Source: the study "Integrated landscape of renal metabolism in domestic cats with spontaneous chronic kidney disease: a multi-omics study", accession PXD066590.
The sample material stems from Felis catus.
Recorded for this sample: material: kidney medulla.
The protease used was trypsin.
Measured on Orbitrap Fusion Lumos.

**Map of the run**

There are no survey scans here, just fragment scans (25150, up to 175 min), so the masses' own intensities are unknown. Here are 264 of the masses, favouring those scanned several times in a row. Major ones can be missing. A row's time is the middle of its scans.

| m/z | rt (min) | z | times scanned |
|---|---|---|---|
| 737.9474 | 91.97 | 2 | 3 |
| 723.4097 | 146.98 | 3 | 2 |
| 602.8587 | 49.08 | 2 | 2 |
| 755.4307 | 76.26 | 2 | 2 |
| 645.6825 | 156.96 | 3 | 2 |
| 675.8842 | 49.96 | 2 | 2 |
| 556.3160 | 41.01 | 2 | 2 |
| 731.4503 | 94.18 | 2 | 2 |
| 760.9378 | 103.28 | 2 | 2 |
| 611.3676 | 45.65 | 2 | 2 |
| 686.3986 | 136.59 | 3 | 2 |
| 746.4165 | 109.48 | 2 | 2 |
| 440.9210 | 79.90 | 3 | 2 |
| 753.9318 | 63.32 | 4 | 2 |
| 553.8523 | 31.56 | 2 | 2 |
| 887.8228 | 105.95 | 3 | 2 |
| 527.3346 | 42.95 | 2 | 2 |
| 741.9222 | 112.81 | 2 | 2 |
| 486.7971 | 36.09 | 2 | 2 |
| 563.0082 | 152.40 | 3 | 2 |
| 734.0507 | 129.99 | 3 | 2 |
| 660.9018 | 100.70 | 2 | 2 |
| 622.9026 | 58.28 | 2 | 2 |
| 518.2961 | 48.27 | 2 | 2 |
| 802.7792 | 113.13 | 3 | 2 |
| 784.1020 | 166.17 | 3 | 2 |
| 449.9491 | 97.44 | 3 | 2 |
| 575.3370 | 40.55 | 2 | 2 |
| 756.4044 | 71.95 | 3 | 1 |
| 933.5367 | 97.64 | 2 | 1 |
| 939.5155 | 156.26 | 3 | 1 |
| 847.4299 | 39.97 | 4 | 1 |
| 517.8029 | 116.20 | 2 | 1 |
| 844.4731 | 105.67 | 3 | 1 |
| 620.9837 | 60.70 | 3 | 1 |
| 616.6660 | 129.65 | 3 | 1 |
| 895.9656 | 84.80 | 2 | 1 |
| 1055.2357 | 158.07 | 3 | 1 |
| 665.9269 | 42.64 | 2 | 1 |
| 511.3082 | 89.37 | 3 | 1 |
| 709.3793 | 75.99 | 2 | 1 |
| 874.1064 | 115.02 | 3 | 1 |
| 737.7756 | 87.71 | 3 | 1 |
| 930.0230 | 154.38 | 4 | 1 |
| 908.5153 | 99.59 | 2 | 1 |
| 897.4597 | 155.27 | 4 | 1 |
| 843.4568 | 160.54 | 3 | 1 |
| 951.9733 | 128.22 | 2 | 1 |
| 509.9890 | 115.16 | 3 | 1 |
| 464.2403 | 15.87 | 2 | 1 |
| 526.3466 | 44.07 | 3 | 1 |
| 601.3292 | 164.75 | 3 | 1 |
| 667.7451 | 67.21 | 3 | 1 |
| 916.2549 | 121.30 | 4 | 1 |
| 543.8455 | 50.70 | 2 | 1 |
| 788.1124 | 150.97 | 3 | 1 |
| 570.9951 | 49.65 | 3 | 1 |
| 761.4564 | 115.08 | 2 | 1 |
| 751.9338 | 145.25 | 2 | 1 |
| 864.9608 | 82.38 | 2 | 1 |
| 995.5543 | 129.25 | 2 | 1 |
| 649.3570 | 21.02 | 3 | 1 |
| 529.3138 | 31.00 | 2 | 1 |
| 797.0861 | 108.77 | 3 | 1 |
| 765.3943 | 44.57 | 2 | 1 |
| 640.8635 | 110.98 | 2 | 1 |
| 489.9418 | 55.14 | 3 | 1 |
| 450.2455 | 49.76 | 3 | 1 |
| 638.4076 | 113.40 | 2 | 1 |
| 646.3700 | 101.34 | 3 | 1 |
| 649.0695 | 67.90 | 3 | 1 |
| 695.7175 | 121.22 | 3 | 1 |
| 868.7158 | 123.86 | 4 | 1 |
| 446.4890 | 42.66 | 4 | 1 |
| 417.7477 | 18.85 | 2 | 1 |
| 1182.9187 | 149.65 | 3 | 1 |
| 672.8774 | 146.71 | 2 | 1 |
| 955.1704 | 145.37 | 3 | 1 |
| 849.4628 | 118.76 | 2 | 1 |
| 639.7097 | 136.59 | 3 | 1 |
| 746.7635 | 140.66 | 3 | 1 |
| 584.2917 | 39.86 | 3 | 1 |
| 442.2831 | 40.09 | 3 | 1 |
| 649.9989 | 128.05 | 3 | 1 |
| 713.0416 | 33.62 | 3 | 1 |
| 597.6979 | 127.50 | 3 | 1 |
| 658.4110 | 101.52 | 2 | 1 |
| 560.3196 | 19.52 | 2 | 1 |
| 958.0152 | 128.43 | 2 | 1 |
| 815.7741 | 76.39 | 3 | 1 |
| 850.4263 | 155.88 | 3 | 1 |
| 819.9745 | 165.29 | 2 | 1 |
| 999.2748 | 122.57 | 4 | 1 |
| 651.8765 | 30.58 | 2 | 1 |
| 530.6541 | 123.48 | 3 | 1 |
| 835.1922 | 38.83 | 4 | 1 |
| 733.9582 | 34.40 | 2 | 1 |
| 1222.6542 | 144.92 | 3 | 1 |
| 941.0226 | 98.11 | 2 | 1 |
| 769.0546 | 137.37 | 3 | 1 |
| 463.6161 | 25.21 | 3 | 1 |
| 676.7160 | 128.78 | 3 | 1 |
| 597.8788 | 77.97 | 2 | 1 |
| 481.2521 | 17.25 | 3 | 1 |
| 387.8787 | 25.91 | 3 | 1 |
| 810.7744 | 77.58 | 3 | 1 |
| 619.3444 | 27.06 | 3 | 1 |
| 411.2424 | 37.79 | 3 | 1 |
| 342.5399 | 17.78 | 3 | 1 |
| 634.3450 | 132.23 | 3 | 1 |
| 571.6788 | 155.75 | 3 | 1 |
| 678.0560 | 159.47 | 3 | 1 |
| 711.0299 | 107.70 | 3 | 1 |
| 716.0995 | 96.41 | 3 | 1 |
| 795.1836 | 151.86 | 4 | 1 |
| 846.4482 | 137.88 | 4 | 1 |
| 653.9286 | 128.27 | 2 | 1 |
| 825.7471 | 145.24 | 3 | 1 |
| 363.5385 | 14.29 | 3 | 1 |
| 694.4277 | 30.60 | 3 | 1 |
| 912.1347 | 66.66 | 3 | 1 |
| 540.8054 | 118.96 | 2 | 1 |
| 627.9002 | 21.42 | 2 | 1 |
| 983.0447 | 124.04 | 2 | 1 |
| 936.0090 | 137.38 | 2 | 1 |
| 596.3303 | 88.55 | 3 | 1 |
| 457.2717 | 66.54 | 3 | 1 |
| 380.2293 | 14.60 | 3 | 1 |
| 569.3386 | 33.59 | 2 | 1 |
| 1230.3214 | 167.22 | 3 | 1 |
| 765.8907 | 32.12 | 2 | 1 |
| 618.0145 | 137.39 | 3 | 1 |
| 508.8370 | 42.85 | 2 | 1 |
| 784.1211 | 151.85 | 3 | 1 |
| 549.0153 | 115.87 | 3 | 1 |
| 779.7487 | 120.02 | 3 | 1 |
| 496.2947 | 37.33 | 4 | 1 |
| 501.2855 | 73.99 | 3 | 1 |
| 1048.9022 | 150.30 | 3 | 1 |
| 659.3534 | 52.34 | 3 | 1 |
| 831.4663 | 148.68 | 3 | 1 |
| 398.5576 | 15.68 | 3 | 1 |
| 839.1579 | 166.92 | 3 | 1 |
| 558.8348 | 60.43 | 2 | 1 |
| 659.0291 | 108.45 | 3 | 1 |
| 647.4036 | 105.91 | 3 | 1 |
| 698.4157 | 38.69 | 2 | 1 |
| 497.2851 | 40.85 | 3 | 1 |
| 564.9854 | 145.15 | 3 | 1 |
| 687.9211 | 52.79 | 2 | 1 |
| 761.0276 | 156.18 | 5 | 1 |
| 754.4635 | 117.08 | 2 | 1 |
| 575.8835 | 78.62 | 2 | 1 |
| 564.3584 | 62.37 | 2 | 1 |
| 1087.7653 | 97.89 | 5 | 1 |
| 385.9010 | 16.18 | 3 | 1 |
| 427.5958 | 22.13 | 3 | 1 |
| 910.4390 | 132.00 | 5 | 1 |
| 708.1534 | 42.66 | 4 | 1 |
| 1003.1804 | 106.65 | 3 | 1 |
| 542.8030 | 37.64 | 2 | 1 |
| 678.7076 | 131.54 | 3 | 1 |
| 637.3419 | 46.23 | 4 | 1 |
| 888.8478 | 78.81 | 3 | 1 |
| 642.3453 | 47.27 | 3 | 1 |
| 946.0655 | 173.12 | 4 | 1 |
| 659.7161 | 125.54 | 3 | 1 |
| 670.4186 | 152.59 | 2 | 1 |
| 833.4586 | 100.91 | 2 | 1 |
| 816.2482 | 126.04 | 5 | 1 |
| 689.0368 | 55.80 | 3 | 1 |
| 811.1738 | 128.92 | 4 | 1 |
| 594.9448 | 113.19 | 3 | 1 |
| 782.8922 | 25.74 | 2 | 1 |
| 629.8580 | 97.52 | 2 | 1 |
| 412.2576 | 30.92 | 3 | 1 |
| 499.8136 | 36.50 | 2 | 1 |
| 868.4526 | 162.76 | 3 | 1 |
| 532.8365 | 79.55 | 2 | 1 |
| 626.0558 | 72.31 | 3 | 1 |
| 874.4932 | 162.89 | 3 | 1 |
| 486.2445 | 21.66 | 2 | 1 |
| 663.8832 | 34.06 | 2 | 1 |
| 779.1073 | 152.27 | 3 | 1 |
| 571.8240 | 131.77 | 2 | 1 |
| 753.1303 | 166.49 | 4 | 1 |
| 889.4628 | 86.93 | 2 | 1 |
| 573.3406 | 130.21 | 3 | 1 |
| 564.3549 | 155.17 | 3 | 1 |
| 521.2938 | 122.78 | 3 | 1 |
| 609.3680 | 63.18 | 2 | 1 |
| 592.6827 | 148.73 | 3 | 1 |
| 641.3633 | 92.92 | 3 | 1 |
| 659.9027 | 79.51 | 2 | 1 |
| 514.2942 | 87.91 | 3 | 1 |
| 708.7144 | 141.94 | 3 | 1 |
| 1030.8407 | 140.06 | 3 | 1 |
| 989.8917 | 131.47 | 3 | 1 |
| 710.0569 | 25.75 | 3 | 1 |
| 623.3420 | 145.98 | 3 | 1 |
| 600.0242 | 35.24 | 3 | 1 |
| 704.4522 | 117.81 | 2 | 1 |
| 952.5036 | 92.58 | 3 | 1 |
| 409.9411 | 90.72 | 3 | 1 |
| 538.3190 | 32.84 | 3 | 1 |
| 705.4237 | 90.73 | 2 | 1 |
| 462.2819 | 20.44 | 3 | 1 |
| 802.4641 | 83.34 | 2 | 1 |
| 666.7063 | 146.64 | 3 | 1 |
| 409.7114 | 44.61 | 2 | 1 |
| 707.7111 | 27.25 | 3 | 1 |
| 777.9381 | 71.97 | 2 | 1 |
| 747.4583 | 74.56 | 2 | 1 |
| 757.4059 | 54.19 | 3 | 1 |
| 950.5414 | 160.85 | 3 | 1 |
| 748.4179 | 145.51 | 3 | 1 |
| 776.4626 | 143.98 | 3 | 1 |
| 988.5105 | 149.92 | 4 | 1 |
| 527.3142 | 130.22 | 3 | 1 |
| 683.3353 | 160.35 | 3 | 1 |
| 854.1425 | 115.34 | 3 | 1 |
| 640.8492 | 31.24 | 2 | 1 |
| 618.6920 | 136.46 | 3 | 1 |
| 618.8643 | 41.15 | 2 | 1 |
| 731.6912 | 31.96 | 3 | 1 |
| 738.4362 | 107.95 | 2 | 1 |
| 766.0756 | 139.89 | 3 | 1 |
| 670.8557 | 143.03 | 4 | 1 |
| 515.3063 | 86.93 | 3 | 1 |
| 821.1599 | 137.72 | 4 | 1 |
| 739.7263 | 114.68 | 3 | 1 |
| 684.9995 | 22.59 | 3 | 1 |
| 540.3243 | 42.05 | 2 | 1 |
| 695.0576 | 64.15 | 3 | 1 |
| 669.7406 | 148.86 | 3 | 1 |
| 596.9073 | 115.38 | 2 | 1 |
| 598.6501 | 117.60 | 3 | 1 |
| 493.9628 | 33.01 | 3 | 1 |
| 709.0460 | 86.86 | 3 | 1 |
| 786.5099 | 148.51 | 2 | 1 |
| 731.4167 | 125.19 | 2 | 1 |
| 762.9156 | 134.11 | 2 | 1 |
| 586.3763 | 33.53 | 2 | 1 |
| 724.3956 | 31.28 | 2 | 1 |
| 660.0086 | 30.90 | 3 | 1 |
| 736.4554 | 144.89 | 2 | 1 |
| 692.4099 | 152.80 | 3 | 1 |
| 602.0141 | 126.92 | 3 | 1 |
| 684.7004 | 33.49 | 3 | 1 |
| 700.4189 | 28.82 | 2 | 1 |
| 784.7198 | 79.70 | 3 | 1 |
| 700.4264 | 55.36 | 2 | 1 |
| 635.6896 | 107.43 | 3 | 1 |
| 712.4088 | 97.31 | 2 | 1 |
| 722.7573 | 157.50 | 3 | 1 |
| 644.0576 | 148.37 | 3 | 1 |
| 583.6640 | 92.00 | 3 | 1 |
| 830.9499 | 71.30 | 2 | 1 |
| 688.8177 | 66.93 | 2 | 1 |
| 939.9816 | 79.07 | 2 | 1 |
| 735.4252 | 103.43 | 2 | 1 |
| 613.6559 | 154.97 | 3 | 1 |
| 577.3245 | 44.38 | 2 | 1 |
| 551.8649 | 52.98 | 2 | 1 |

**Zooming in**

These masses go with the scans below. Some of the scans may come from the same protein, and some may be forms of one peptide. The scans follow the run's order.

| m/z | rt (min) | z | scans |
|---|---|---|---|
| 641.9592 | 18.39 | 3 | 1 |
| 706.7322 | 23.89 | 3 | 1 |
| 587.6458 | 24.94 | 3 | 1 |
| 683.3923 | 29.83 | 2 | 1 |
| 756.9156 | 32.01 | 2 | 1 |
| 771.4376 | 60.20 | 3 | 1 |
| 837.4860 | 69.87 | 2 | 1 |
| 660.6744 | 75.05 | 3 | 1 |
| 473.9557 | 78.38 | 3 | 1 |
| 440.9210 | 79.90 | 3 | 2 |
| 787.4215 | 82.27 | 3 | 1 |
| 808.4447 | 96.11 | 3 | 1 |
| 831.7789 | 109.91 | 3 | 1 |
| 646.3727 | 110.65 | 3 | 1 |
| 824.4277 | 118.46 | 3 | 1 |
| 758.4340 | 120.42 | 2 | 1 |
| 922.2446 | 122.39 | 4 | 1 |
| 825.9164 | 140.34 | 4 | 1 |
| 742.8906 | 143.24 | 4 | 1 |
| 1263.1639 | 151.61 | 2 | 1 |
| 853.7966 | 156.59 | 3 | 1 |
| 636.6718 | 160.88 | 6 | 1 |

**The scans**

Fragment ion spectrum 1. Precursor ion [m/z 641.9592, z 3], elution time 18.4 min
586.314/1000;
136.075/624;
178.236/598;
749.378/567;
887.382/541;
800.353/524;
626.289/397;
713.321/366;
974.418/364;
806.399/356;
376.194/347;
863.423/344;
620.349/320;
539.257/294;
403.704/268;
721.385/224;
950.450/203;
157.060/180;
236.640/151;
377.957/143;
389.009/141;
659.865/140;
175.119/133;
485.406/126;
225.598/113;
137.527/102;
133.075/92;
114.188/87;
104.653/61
Interpreted peaks: imm. Y at 136.08, y1 at 175.12, y4 at 376.19, y5 at 539.26, b4 at 586.31, y6 at 626.29, y7 at 713.32, a5 at 721.39, b5 at 749.38, y8 at 800.35, b6 at 806.40, b7 at 863.42, y9 at 887.38, b8 at 950.45, y10 at 974.42
Putative peptide: [TMT6plex]-NQGGYGGSSSSSSYGSGR
Posterior probability: 0.99
Next best: none close

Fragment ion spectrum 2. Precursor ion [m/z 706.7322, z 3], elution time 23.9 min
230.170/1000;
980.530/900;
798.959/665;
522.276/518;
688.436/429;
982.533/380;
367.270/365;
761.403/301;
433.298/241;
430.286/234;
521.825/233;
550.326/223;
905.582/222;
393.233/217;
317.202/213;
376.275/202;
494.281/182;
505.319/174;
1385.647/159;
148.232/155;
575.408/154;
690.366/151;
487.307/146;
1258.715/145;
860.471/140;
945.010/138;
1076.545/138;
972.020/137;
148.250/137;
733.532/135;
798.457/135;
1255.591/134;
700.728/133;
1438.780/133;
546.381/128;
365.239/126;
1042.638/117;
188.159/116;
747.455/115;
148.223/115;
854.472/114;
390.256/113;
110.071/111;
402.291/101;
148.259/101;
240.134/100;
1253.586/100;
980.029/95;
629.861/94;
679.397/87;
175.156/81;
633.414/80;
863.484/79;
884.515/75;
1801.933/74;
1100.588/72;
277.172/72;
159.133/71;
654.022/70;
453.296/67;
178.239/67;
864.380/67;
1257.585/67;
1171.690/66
Interpreted peaks: imm. H at 110.07, intact tag at 230.17, internal-PAA at 240.13, a1 at 365.24, y2²⁺ at 367.27, y1 at 376.28, b1 at 393.23, y4²⁺ at 453.30, a2 at 494.28, y5²⁺ at 521.83, b2 at 522.28, y7²⁺ at 629.86, y8²⁺ at 679.40, b4 at 690.37, parent-H2O³⁺ at 700.73, y2 at 733.53, b5 at 761.40, y11²⁺ at 798.96, y12-H2O²⁺ at 854.47, b6 at 860.47, y12²⁺ at 863.48, y4 at 905.58, y5 at 1042.64, b8 at 1076.55, y6 at 1171.69, y7 at 1258.72, b11 at 1385.65
Putative peptide: [TMT6plex]-YEPAAVSEHGDK[TMT6plex]K[TMT6plex]
Posterior probability: 0.99
Next best: none close

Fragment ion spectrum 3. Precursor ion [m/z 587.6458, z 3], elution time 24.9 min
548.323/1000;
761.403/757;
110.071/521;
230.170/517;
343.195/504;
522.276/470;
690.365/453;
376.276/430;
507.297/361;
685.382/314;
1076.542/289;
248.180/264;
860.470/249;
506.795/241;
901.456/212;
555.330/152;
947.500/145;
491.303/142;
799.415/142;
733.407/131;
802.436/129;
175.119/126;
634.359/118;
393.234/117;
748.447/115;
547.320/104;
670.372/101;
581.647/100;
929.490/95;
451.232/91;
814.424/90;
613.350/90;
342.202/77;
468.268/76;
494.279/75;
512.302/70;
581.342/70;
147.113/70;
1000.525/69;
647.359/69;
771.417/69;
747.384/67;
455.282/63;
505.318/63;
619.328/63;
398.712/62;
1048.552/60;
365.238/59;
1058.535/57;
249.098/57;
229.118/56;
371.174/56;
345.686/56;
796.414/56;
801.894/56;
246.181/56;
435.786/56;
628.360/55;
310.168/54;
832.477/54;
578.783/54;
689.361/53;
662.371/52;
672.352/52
Against scan 2, this peptide measures about 357.26 Da lighter. Shared peaks include that scan's b1, b2, b4, b5, b6, b8 and y1. Shifted by that mass, divided by the ion's charge: scan 2's y4 to 548.32 (y3 here), y5 to 685.38 (y4 here), y5²⁺ to 343.20 (y4²⁺ here), y6 to 814.42 (y5 here), y7 to 901.46 (y6 here).
Interpreted peaks: imm. H at 110.07, intact tag at 230.17, y4²⁺ at 343.20, a1 at 365.24, y1 at 376.28, b1 at 393.23, y5-H2O²⁺ at 398.71, y6²⁺ at 451.23, y2 at 491.30, a2 at 494.28, b2 at 522.28, y3 at 548.32, parent-H2O³⁺ at 581.65, b3 at 619.33, a4 at 662.37, b4-H2O at 672.35, y4 at 685.38, b4 at 690.37, a5 at 733.41, b5 at 761.40, y5-H2O at 796.41, y5 at 814.42, a6 at 832.48, b6 at 860.47, y6 at 901.46, b7-H2O at 929.49, b7 at 947.50, y7 at 1000.53, a8 at 1048.55, b8-H2O at 1058.54, b8 at 1076.54
Putative peptide: [TMT6plex]-YEPAAVSEHGDK[TMT6plex]
Posterior probability: 0.99
Next best: none close

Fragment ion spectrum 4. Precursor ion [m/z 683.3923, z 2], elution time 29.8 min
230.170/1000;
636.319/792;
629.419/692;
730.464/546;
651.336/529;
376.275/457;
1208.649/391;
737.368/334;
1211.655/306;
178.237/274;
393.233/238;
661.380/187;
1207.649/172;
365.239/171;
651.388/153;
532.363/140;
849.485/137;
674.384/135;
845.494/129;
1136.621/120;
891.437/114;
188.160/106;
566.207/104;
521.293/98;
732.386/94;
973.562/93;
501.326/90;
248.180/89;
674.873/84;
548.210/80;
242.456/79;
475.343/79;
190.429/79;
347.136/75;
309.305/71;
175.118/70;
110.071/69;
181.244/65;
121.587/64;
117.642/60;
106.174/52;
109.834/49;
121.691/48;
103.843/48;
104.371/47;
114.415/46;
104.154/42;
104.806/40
Interpreted peaks: intact tag at 230.17, a1 at 365.24, y1 at 376.28, b1 at 393.23, y2 at 475.34, b2 at 521.29, y3 at 532.36, y4 at 629.42, b3 at 636.32, parent-H2O²⁺ at 674.38, parent-NH3²⁺ at 674.87, y5 at 730.46, b4 at 737.37, y6 at 845.49, b6 at 891.44, y7 at 973.56
Putative peptide: [TMT6plex]-YQDTPGVK[TMT6plex]
Posterior probability: 0.99
Next best: none close

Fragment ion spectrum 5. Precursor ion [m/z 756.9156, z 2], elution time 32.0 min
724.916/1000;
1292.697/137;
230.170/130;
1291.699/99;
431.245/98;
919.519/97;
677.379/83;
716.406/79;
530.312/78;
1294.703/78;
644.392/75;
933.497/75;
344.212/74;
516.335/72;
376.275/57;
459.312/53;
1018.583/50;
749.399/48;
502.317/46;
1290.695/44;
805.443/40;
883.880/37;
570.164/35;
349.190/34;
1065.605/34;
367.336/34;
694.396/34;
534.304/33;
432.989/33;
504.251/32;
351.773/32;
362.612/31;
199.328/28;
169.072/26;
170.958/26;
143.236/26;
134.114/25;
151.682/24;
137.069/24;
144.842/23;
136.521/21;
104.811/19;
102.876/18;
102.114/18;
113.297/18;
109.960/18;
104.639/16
Interpreted peaks: intact tag at 230.17, b1 at 344.21, y1 at 376.28, b2 at 431.25, y2-CH4SO at 459.31, a3 at 502.32, y3-CH4SO at 516.34, b3 at 530.31, y4-CH4SO at 644.39, b4 at 677.38, parent-CH4SO²⁺ at 724.92, b5 at 805.44, y6-CH4SO at 919.52, b6 at 933.50, y7-CH4SO at 1018.58
Putative peptide: [TMT6plex]-NSVFQQGM[Oxidation]K[TMT6plex]
Posterior probability: 0.99
Next best: none close

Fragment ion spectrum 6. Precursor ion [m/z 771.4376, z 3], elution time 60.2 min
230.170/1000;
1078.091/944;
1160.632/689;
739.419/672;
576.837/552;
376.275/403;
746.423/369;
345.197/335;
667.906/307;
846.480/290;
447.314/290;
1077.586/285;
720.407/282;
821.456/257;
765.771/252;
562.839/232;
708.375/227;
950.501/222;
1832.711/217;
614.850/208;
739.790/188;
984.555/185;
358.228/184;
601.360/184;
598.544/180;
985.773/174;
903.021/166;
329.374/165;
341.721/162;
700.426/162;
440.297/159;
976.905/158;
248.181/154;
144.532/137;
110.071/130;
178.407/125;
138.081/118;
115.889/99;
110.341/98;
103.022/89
Interpreted peaks: intact tag at 230.17, b1 at 345.20, y1 at 376.28, y2 at 447.31, b6²⁺ at 576.84, b4 at 708.38, y5 at 720.41, b9²⁺ at 746.42, y6 at 821.46, y12²⁺ at 846.48, y13²⁺ at 903.02, y7 at 950.50, y14²⁺ at 984.56, y9 at 1160.63
Putative peptide: [TMT6plex]-DYISSK[TMT6plex]PLETGSEAK[TMT6plex]
Posterior probability: 0.99
Next best: none close

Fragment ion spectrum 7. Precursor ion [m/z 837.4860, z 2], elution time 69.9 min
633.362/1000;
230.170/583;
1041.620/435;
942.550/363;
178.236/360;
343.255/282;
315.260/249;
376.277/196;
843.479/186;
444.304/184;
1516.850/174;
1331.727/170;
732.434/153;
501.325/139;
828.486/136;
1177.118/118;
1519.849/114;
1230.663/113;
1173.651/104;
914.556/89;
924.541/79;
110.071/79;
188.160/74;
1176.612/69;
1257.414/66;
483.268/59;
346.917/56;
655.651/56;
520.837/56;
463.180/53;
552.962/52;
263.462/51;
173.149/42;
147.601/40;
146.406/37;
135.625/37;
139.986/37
Interpreted peaks: intact tag at 230.17, a1 at 315.26, b1 at 343.26, y1 at 376.28, b2 at 444.30, b3 at 501.33, y3 at 633.36, y4 at 732.43, parent-H2O²⁺ at 828.49, b7 at 843.48, a8 at 914.56, b8-H2O at 924.54, b8 at 942.55, b9 at 1041.62, y9 at 1173.65, y10 at 1230.66, y11 at 1331.73
Putative peptide: [TMT6plex]-ITGPSGTVVPC[Carbamidomethyl]K[TMT6plex]
Posterior probability: 0.99
Next best: none close

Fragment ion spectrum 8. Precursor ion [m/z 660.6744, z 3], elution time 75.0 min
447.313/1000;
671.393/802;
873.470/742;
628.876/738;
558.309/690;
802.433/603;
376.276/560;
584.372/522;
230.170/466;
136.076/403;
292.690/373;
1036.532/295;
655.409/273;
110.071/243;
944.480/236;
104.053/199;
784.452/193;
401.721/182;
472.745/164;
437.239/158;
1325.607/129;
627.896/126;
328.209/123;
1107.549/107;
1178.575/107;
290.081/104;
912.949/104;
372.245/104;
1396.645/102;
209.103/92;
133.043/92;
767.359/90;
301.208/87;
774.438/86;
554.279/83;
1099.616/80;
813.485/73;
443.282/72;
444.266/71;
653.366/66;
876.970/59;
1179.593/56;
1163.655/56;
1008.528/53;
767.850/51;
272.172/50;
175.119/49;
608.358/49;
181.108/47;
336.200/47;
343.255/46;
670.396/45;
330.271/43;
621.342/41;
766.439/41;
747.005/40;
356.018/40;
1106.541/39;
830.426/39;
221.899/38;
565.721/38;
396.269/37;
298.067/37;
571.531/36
Interpreted peaks: imm. M at 104.05, imm. H at 110.07, imm. C(cam) at 133.04, imm. Y at 136.08, internal-AH-CO at 181.11, internal-AH at 209.10, intact tag at 230.17, internal-C[Carbamidomethyl]E at 290.08, y3²⁺ at 292.69, b1 at 301.21, y4²⁺ at 328.21, b2 at 372.25, y1 at 376.28, b3 at 443.28, y2 at 447.31, y6²⁺ at 472.75, y7²⁺ at 554.28, b4 at 558.31, y3 at 584.37, y4 at 655.41, b5 at 671.39, y5-H2O at 766.44, b12²⁺ at 767.36, a6 at 774.44, y5 at 784.45, b6 at 802.43, b7 at 873.47, y6 at 944.48, b8 at 1036.53, y7 at 1107.55, y8 at 1178.58, b10 at 1325.61, b11 at 1396.65
Putative peptide: [TMT6plex]-AAADLMAYC[Carbamidomethyl]EAHAK[TMT6plex]
Posterior probability: 0.99
Next best: none close

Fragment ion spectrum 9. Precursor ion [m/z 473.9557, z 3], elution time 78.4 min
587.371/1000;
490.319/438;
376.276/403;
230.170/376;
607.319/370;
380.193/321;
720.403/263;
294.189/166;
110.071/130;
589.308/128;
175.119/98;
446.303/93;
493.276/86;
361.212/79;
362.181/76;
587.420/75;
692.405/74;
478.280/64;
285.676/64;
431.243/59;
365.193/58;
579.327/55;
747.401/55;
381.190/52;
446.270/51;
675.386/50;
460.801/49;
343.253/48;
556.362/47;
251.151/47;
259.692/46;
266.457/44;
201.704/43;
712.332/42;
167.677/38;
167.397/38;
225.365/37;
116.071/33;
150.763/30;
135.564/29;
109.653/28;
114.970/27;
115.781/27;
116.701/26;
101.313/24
Interpreted peaks: imm. H at 110.07, intact tag at 230.17, internal-LH at 251.15, y3-NH3²⁺ at 285.68, y3²⁺ at 294.19, b3-H2O at 362.18, internal-HIN at 365.19, y1 at 376.28, b3 at 380.19, internal-LHIN at 478.28, y2 at 490.32, b4 at 493.28, a5 at 579.33, y3 at 587.37, b5-H2O at 589.31, b5 at 607.32, a6 at 692.41, b6 at 720.40
Putative peptide: ELHINLIPNK[TMT6plex]
Posterior probability: 0.99
Next best: none close

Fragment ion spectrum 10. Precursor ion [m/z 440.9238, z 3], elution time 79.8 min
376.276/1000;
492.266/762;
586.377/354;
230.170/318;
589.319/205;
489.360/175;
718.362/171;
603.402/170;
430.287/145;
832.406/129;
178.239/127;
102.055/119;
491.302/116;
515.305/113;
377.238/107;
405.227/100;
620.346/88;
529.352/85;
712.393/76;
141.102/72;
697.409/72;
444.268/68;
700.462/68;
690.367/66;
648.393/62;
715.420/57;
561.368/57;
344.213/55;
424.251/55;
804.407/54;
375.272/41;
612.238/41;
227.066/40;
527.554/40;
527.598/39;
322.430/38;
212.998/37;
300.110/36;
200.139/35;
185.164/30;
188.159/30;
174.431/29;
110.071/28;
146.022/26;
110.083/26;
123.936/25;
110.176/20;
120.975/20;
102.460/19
Interpreted peaks: imm. E at 102.06, intact tag at 230.17, y1 at 376.28, b1 at 377.24, y2 at 489.36, b2 at 492.27, y3-NH3 at 586.38, b3 at 589.32, y3 at 603.40, a4 at 690.37, y4-NH3 at 715.42, b4 at 718.36, a5 at 804.41, b5 at 832.41
Putative peptide: [TMT6plex]-FDPENIK[TMT6plex]
Posterior probability: 0.90
Next best: none close

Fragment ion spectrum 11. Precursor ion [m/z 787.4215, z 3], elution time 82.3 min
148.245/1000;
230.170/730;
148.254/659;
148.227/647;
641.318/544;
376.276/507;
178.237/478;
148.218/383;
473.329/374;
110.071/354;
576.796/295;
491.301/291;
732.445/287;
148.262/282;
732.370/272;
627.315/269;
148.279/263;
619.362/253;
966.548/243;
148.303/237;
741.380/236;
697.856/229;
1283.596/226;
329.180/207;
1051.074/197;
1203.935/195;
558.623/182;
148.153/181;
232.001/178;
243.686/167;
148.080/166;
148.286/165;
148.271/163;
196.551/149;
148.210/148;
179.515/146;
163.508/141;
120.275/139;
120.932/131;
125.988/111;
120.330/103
Interpreted peaks: imm. H at 110.07, intact tag at 230.17, y1 at 376.28, y2 at 491.30, b7²⁺ at 576.80, y3 at 619.36, b8²⁺ at 641.32, b9²⁺ at 697.86, b10-H2O²⁺ at 732.37, y4 at 732.45, b10²⁺ at 741.38, y6 at 966.55
Putative peptide: [TMT6plex]-LREEHEEELSFLQDK[TMT6plex]
Posterior probability: 0.99
Next best: none close

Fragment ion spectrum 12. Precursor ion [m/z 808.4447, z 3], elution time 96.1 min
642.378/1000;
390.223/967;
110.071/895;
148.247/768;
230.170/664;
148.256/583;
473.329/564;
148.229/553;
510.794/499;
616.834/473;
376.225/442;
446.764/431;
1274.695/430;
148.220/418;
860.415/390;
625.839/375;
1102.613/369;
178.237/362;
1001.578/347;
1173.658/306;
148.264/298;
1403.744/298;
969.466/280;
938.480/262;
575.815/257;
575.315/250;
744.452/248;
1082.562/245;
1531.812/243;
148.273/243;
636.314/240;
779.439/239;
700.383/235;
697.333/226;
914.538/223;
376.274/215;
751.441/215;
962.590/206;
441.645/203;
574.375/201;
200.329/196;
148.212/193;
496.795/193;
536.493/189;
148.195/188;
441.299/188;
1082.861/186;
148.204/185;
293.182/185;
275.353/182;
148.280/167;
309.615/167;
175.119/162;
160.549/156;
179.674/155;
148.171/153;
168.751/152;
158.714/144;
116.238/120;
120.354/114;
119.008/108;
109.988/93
Interpreted peaks: imm. H at 110.07, y1 at 175.12, intact tag at 230.17, b7²⁺ at 390.22, b8²⁺ at 446.76, b9²⁺ at 510.79, b10²⁺ at 575.32, b10²⁺ isotope at 575.82, b11-H2O²⁺ at 616.83, b11²⁺ at 625.84, b6 at 642.38, a7 at 751.44, b7 at 779.44, y8 at 914.54, y9 at 1001.58, y10 at 1102.61, y11 at 1173.66, y12 at 1274.70, y13 at 1403.74, y14 at 1531.81
Putative peptide: [TMT6plex]-GAVAGGHLQETATSVQTALLNR
Posterior probability: 0.90
Next best: none close

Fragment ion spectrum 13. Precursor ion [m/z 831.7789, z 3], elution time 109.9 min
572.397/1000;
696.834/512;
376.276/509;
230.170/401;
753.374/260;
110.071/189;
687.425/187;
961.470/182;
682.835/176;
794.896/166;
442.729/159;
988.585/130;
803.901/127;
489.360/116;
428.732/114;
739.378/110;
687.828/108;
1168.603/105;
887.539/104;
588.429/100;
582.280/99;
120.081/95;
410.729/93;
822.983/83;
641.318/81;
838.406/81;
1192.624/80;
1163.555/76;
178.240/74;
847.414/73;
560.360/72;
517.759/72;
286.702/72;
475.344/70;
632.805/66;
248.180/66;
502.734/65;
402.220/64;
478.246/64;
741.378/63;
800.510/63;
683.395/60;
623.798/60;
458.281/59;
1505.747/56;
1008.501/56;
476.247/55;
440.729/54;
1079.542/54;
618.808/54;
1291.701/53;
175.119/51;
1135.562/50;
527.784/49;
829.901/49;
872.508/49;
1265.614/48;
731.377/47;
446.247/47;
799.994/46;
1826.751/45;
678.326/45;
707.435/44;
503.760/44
Interpreted peaks: imm. F at 120.08, intact tag at 230.17, y3²⁺ at 286.70, y1 at 376.28, b2 at 402.22, y2 at 475.34, b7²⁺ at 517.76, y3 at 572.40, b8²⁺ at 582.28, b9-H2O²⁺ at 623.80, b9²⁺ at 632.81, y4 at 687.43, b10-H2O²⁺ at 687.83, b10²⁺ at 696.83, b5-NH3 at 741.38, b11²⁺ at 753.37, b12-H2O²⁺ at 794.90, y5 at 800.51, b12²⁺ at 803.90, b13-H2O²⁺ at 838.41, b13²⁺ at 847.41, y6 at 887.54, b15²⁺ at 961.47, y7 at 988.59, a8 at 1135.56, b8 at 1163.56, b11 at 1505.75
Putative peptide: [TMT6plex]-GDREAFEETQLTSLDPVK[TMT6plex]
Posterior probability: 0.99
Next best: none close

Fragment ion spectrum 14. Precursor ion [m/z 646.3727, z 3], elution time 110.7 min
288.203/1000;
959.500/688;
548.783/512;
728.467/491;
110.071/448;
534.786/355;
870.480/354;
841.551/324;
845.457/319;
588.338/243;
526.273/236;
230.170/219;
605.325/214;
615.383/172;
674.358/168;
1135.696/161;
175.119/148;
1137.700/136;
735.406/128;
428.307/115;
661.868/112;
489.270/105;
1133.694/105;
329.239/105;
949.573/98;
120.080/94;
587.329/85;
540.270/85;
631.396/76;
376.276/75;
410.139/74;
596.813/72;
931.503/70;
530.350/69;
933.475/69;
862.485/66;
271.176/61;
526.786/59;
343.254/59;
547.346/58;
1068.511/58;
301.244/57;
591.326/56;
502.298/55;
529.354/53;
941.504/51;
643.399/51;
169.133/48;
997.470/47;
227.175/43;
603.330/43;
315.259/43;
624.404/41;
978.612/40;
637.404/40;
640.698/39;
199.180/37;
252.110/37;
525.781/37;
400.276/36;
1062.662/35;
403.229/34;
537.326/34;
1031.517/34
Interpreted peaks: imm. H at 110.07, y1 at 175.12, internal-LI-CO at 199.18, internal-LI at 227.18, intact tag at 230.17, internal-NH at 252.11, y2-NH3 at 271.18, y2 at 288.20, a1 at 301.24, b1 at 329.24, y3 at 403.23, b2 at 428.31, y4 at 502.30, b3 at 529.35, b9-NH3²⁺ at 540.27, b9²⁺ at 548.78, b10-NH3²⁺ at 596.81, b10²⁺ at 605.33, y5 at 615.38, parent-NH3³⁺ at 640.70, b5 at 643.40, b11²⁺ at 661.87, y6 at 728.47, y7 at 841.55, b7 at 845.46, a8 at 931.50, b8 at 959.50, y8 at 978.61
Putative peptide: [TMT6plex]-VVTGGSDNHLILVDLR
Posterior probability: 0.99
Next best: none close
Probable co-eluting peptide: [TMT6plex]-MGAVFM[Oxidation]DAPVSGGVGAAR (3+), giving b3 at 489.27, y7 at 587.33, b4 at 588.34, y8 at 674.36, b5 at 735.41, y10 at 870.48, b7 at 997.47, b8 at 1068.51

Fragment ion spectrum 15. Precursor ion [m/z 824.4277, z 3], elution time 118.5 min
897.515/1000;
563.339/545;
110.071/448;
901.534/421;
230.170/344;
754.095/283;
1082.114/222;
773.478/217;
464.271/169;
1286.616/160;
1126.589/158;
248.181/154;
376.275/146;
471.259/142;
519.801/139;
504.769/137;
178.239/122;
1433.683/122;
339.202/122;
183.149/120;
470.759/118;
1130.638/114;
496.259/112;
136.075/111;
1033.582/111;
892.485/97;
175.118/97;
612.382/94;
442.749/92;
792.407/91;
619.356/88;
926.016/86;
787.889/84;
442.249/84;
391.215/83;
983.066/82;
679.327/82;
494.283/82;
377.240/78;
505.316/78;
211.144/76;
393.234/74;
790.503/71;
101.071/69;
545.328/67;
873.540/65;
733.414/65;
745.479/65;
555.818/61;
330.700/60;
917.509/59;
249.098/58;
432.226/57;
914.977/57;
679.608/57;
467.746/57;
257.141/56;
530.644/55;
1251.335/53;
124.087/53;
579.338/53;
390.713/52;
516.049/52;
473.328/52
Interpreted peaks: imm. Q at 101.07, imm. H at 110.07, y1 at 175.12, internal-PL-CO at 183.15, internal-PL at 211.14, intact tag at 230.17, internal-PLQ at 339.20, b1 at 377.24, b2 at 464.27, b7²⁺ at 519.80, b3-H2O at 545.33, b3 at 563.34, y5 at 612.38, a5 at 745.48, b5 at 773.48, b12²⁺ at 787.89, a6 at 873.54, y8 at 897.52, b6 at 901.53, y11 at 1126.59, y12 at 1286.62, y13 at 1433.68
Putative peptide: [TMT6plex]-FSVPLQHFC[Carbamidomethyl]GGDPSTPIQVR
Posterior probability: 0.99
Next best: none close

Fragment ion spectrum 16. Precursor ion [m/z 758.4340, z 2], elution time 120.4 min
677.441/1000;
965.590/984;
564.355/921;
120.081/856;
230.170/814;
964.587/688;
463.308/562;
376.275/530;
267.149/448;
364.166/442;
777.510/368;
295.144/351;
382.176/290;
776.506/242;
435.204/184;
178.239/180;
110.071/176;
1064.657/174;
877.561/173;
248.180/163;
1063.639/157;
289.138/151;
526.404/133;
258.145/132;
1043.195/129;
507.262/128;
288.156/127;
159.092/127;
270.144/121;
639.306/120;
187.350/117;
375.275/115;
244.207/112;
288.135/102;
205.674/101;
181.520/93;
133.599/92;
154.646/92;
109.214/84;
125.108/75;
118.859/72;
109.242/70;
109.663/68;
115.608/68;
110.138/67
Interpreted peaks: imm. F at 120.08, intact tag at 230.17, internal-SAV at 258.15, a2 at 267.15, internal-VST-H2O at 270.14, internal-VST at 288.16, b2 at 295.14, b3-H2O at 364.17, y1 at 376.28, b3 at 382.18, b4-H2O at 435.20, y2 at 463.31, y3 at 564.36, y4 at 677.44, y5 at 776.51, y6 at 877.56, y7 at 964.59
Putative peptide: FFSAVSTVLTSK[TMT6plex]
Posterior probability: 0.99
Next best: none close

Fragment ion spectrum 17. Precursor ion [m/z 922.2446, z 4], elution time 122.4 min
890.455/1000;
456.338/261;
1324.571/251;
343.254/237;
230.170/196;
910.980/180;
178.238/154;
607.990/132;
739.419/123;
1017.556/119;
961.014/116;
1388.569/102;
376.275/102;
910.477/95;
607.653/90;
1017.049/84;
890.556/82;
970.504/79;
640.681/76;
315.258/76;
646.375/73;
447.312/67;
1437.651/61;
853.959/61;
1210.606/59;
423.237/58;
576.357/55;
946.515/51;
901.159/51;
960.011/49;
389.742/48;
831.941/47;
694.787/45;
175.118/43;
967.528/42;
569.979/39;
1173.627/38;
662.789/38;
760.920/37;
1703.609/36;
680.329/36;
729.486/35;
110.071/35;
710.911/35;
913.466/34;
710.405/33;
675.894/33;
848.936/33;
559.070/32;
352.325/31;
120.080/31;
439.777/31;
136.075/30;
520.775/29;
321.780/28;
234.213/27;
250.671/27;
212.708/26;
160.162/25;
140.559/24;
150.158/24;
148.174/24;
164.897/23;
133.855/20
Interpreted peaks: no ion series assigned
Putative peptide: unassigned

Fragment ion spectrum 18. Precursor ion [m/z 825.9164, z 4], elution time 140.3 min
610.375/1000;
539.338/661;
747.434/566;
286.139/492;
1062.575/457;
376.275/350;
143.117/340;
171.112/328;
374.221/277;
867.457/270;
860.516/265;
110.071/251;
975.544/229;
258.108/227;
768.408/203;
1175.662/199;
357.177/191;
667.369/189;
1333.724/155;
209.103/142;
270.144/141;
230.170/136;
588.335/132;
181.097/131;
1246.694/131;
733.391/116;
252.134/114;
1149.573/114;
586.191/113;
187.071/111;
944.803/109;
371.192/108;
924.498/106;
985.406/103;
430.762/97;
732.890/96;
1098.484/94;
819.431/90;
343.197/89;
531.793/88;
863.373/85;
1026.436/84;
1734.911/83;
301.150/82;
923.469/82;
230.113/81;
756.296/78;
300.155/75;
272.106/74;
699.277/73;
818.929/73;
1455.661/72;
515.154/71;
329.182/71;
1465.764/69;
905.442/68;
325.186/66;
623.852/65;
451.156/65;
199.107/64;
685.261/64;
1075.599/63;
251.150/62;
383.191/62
Interpreted peaks: imm. H at 110.07, a2 at 143.12, b2 at 171.11, internal-PT-H2O at 181.10, internal-AD at 187.07, internal-PT at 199.11, internal-AH at 209.10, internal-TQ at 230.11, intact tag at 230.17, internal-LH at 251.15, internal-PTA-H2O at 252.13, internal-ADA at 258.11, internal-PTA at 270.14, b3 at 286.14, internal-DAL at 300.16, internal-TQA at 301.15, internal-LTQ-H2O at 325.19, a4 at 329.18, internal-LTQ at 343.20, b4 at 357.18, internal-ADAL at 371.19, y4²⁺ at 374.22, y1 at 376.28, y5²⁺ at 430.76, internal-HM[Oxidation]DD at 515.15, y7²⁺ at 531.79, y2 at 539.34, y8²⁺ at 588.34, y3 at 610.38, y9²⁺ at 623.85, y10²⁺ at 667.37, y11²⁺ at 732.89, y11²⁺ isotope at 733.39, y4 at 747.43, y12²⁺ at 768.41, y13²⁺ at 818.93, y13²⁺ isotope at 819.43, y5 at 860.52, y14²⁺ at 867.46, y6 at 975.54, y7 at 1062.58, y8 at 1175.66, y9 at 1246.69, y10 at 1333.72
Putative peptide: VADALTQAVAHM[Oxidation]DDLPTAMSALSDLHAYK[TMT6plex]
Posterior probability: 0.99
Next best: none close

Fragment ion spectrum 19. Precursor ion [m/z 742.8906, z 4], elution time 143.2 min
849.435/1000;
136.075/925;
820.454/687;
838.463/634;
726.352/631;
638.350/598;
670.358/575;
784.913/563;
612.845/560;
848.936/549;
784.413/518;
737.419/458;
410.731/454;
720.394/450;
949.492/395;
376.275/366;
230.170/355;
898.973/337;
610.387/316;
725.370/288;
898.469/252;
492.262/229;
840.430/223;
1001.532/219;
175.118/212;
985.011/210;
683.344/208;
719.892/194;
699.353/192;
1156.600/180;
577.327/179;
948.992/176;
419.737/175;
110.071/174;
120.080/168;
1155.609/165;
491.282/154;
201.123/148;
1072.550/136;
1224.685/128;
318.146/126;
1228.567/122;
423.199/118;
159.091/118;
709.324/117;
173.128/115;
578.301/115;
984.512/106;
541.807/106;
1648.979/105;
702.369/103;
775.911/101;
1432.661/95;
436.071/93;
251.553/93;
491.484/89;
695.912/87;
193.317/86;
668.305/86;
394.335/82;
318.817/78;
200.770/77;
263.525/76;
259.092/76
Interpreted peaks: imm. H at 110.07, imm. F at 120.08, imm. Y at 136.08, internal-VT-CO at 173.13, internal-VT at 201.12, intact tag at 230.17, internal-EE at 259.09, y1 at 376.28, b3 at 491.28, y7²⁺ at 541.81, y8²⁺ at 577.33, y3 at 610.39, y9²⁺ at 612.85, b4 at 638.35, y10²⁺ at 670.36, y11²⁺ at 719.89, b5 at 737.42, y12²⁺ at 784.41, y12²⁺ isotope at 784.91, b6-H2O at 820.45, b6 at 838.46, y13-NH3²⁺ at 840.43, y13²⁺ at 848.94, y13²⁺ isotope at 849.44, y14²⁺ at 898.47, y14²⁺ isotope at 898.97, y15²⁺ at 948.99, y15²⁺ isotope at 949.49, y16²⁺ at 984.51, y16²⁺ isotope at 985.01, b7 at 1001.53, b9-H2O at 1155.61, y9 at 1224.69
Putative peptide: [TMT6plex]-GFGFVTYATVEEVDAAMNARPHK[TMT6plex]
Posterior probability: 0.99
Next best: none close

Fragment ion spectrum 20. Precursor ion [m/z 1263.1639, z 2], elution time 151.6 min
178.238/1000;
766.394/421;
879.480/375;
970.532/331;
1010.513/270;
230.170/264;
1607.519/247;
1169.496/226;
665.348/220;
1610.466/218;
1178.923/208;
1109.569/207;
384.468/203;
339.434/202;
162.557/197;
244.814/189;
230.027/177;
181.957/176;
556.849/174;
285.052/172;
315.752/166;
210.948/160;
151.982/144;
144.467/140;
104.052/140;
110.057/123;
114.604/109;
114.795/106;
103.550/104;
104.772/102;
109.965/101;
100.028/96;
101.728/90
Interpreted peaks: imm. M at 104.05, intact tag at 230.17, b5 at 665.35, b6 at 766.39, b7 at 879.48, y9 at 970.53, b8 at 1010.51, b9 at 1109.57
Putative peptide: [TMT6plex]-GAGSYTIMVLFADQATPTSPIR
Posterior probability: 0.90
Next best: none close

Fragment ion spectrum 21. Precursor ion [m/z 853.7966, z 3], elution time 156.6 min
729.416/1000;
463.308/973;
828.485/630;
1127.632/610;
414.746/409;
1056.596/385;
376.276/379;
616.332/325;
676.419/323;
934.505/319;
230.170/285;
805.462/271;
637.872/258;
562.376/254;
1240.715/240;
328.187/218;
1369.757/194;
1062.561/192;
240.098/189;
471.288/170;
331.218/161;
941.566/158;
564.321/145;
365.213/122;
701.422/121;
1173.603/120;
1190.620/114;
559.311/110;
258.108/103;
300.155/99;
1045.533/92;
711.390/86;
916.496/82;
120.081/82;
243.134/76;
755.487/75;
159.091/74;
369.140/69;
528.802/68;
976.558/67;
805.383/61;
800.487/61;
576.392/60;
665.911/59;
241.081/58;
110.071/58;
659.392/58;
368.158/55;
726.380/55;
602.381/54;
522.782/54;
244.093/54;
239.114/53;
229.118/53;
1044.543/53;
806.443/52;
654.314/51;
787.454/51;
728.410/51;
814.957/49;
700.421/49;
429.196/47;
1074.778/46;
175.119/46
Interpreted peaks: internal-LD at 229.12, intact tag at 230.17, internal-EQ-H2O at 240.10, internal-LE at 243.13, internal-EN at 244.09, internal-EQ at 258.11, internal-LDA at 300.16, internal-VLD at 328.19, b1 at 331.22, y1 at 376.28, internal-DALE at 429.20, y2 at 463.31, y7-H2O²⁺ at 522.78, b3 at 559.31, y3 at 562.38, b4 at 616.33, y4-NH3 at 659.39, y4 at 676.42, a5 at 701.42, b5 at 729.42, y5-H2O at 787.45, a6 at 800.49, y5 at 805.46, b6 at 828.49, y6-H2O at 916.50, y6 at 934.51, b7 at 941.57, y7-H2O at 1044.54, y7-NH3 at 1045.53, b8 at 1056.60, y7 at 1062.56, b9 at 1127.63, y8-NH3 at 1173.60, y8 at 1190.62, b10 at 1240.72, b11 at 1369.76
Putative peptide: [TMT6plex]-TPMGIVLDALEQQEENVSK[TMT6plex]
Posterior probability: 0.99
Next best: none close

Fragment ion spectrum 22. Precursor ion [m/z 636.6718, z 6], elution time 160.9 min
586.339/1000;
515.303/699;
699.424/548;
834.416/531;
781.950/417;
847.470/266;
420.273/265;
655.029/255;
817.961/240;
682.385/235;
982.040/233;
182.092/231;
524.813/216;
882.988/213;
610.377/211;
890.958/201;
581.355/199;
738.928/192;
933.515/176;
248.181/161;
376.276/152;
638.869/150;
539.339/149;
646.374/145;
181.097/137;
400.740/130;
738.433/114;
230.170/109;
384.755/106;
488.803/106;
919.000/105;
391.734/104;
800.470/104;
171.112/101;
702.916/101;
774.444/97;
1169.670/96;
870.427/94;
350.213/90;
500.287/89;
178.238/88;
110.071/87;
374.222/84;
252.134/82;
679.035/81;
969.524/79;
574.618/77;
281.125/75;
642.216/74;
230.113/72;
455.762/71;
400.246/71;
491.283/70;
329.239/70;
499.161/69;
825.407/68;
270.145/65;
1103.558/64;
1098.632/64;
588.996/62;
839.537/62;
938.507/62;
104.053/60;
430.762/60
Interpreted peaks: imm. M at 104.05, imm. H at 110.07, intact tag at 230.17, internal-PTA-H2O at 252.13, internal-PTA at 270.15, b1 at 329.24, internal-HMDD at 499.16, b3 at 515.30, b4 at 586.34, y16³⁺ at 679.04, b5 at 699.42, b6 at 800.47, b14-H2O²⁺ at 825.41, b14²⁺ at 834.42, b15²⁺ at 890.96, y14²⁺ at 919.00, y15²⁺ at 969.52, b9 at 1098.63, b10 at 1169.67
Putative peptide: [TMT6plex]-VADALTQAVAHMDDLPTAM[Oxidation]SALSDLH[Oxidation]AYK[TMT6plex]LR
Posterior probability: 0.50
Next best: [TMT6plex]-VADALTQAVAHM[Oxidation]DDLPTAM[Oxidation]SALSDLHAYK[TMT6plex]LR (0.35); something unlisted (0.15)

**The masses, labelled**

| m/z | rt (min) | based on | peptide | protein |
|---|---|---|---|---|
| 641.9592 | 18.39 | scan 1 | [TMT6plex]-NQGGYGGSSSSSSYGSGR | HNRNPA1 |
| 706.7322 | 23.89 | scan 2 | [TMT6plex]-YEPAAVSEHGDK[TMT6plex]K[TMT6plex] | ATP1A1 |
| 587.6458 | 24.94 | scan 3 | [TMT6plex]-YEPAAVSEHGDK[TMT6plex] | ATP1A1 |
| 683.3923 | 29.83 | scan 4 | [TMT6plex]-YQDTPGVK[TMT6plex] | ACLY |
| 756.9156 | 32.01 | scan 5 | [TMT6plex]-NSVFQQGM[Oxidation]K[TMT6plex] | ATP1A1 |
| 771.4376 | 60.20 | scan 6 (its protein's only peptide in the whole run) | [TMT6plex]-DYISSK[TMT6plex]PLETGSEAK[TMT6plex] | STARD7 (rests on one peptide) |
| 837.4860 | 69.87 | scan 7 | [TMT6plex]-ITGPSGTVVPC[Carbamidomethyl]K[TMT6plex] | FLNA |
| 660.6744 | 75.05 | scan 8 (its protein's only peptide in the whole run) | [TMT6plex]-AAADLMAYC[Carbamidomethyl]EAHAK[TMT6plex] | GNG2 (rests on one peptide) |
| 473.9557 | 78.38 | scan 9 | ELHINLIPNK[TMT6plex] | HSP90AA1 |
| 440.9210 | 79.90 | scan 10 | [TMT6plex]-FDPENIK[TMT6plex] | Docosahexaenoic acid omega-hydroxylase CYP4F3-like (A0ABI8AIV5) |
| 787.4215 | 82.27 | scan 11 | [TMT6plex]-LREEHEEELSFLQDK[TMT6plex] | PPL |
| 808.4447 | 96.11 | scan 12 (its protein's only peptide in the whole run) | [TMT6plex]-GAVAGGHLQETATSVQTALLNR | AFTPH (rests on one peptide) |
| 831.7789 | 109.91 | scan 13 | [TMT6plex]-GDREAFEETQLTSLDPVK[TMT6plex] | PNPO |
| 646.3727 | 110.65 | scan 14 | [TMT6plex]-VVTGGSDNHLILVDLR | SHMT1 |
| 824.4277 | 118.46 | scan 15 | [TMT6plex]-FSVPLQHFC[Carbamidomethyl]GGDPSTPIQVR | CPNE1 |
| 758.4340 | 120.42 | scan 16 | FFSAVSTVLTSK[TMT6plex] | HBA (or a close relative) |
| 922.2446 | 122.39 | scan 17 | not assigned | - |
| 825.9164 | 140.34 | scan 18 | VADALTQAVAHM[Oxidation]DDLPTAMSALSDLHAYK[TMT6plex] | HBA (or a close relative) |
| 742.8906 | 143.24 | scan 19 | [TMT6plex]-GFGFVTYATVEEVDAAMNARPHK[TMT6plex] | HNRNPA1 |
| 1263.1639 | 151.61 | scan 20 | [TMT6plex]-GAGSYTIMVLFADQATPTSPIR | FLNA |
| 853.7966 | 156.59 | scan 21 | [TMT6plex]-TPMGIVLDALEQQEENVSK[TMT6plex] | ARL6IP5 |
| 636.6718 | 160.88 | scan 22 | [TMT6plex]-VADALTQAVAHMDDLPTAM[Oxidation]SALSDLH[Oxidation]AYK[TMT6plex]LR (site uncertain) | HBA (or a close relative) |

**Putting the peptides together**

- Scans 1 and 19: 2 peptides of RRM domain-containing protein (HNRNPA1, A0ABI7ZTH1). These scans cover residues 56-78 and 354-371 of its 373 residues.
- Scans 2, 3 and 5: 3 peptides of Sodium/potassium-transporting ATPase subunit alpha (ATP1A1, A0ABI8A2Q4). These scans cover residues 42-54 and 972-980 of its 1075 residues.
- Scans 7 and 20: 2 peptides of Calponin-homology (CH) domain-containing protein (FLNA, A0ABI7VSR4). These scans cover residues 842-863 and 1008-1019 of its 2647 residues.
- Scans 16, 18 and 22: 3 peptides of Hemoglobin subunit alpha (HBA, P07405). These scans cover residues 62-92 and 128-139 of its 141 residues.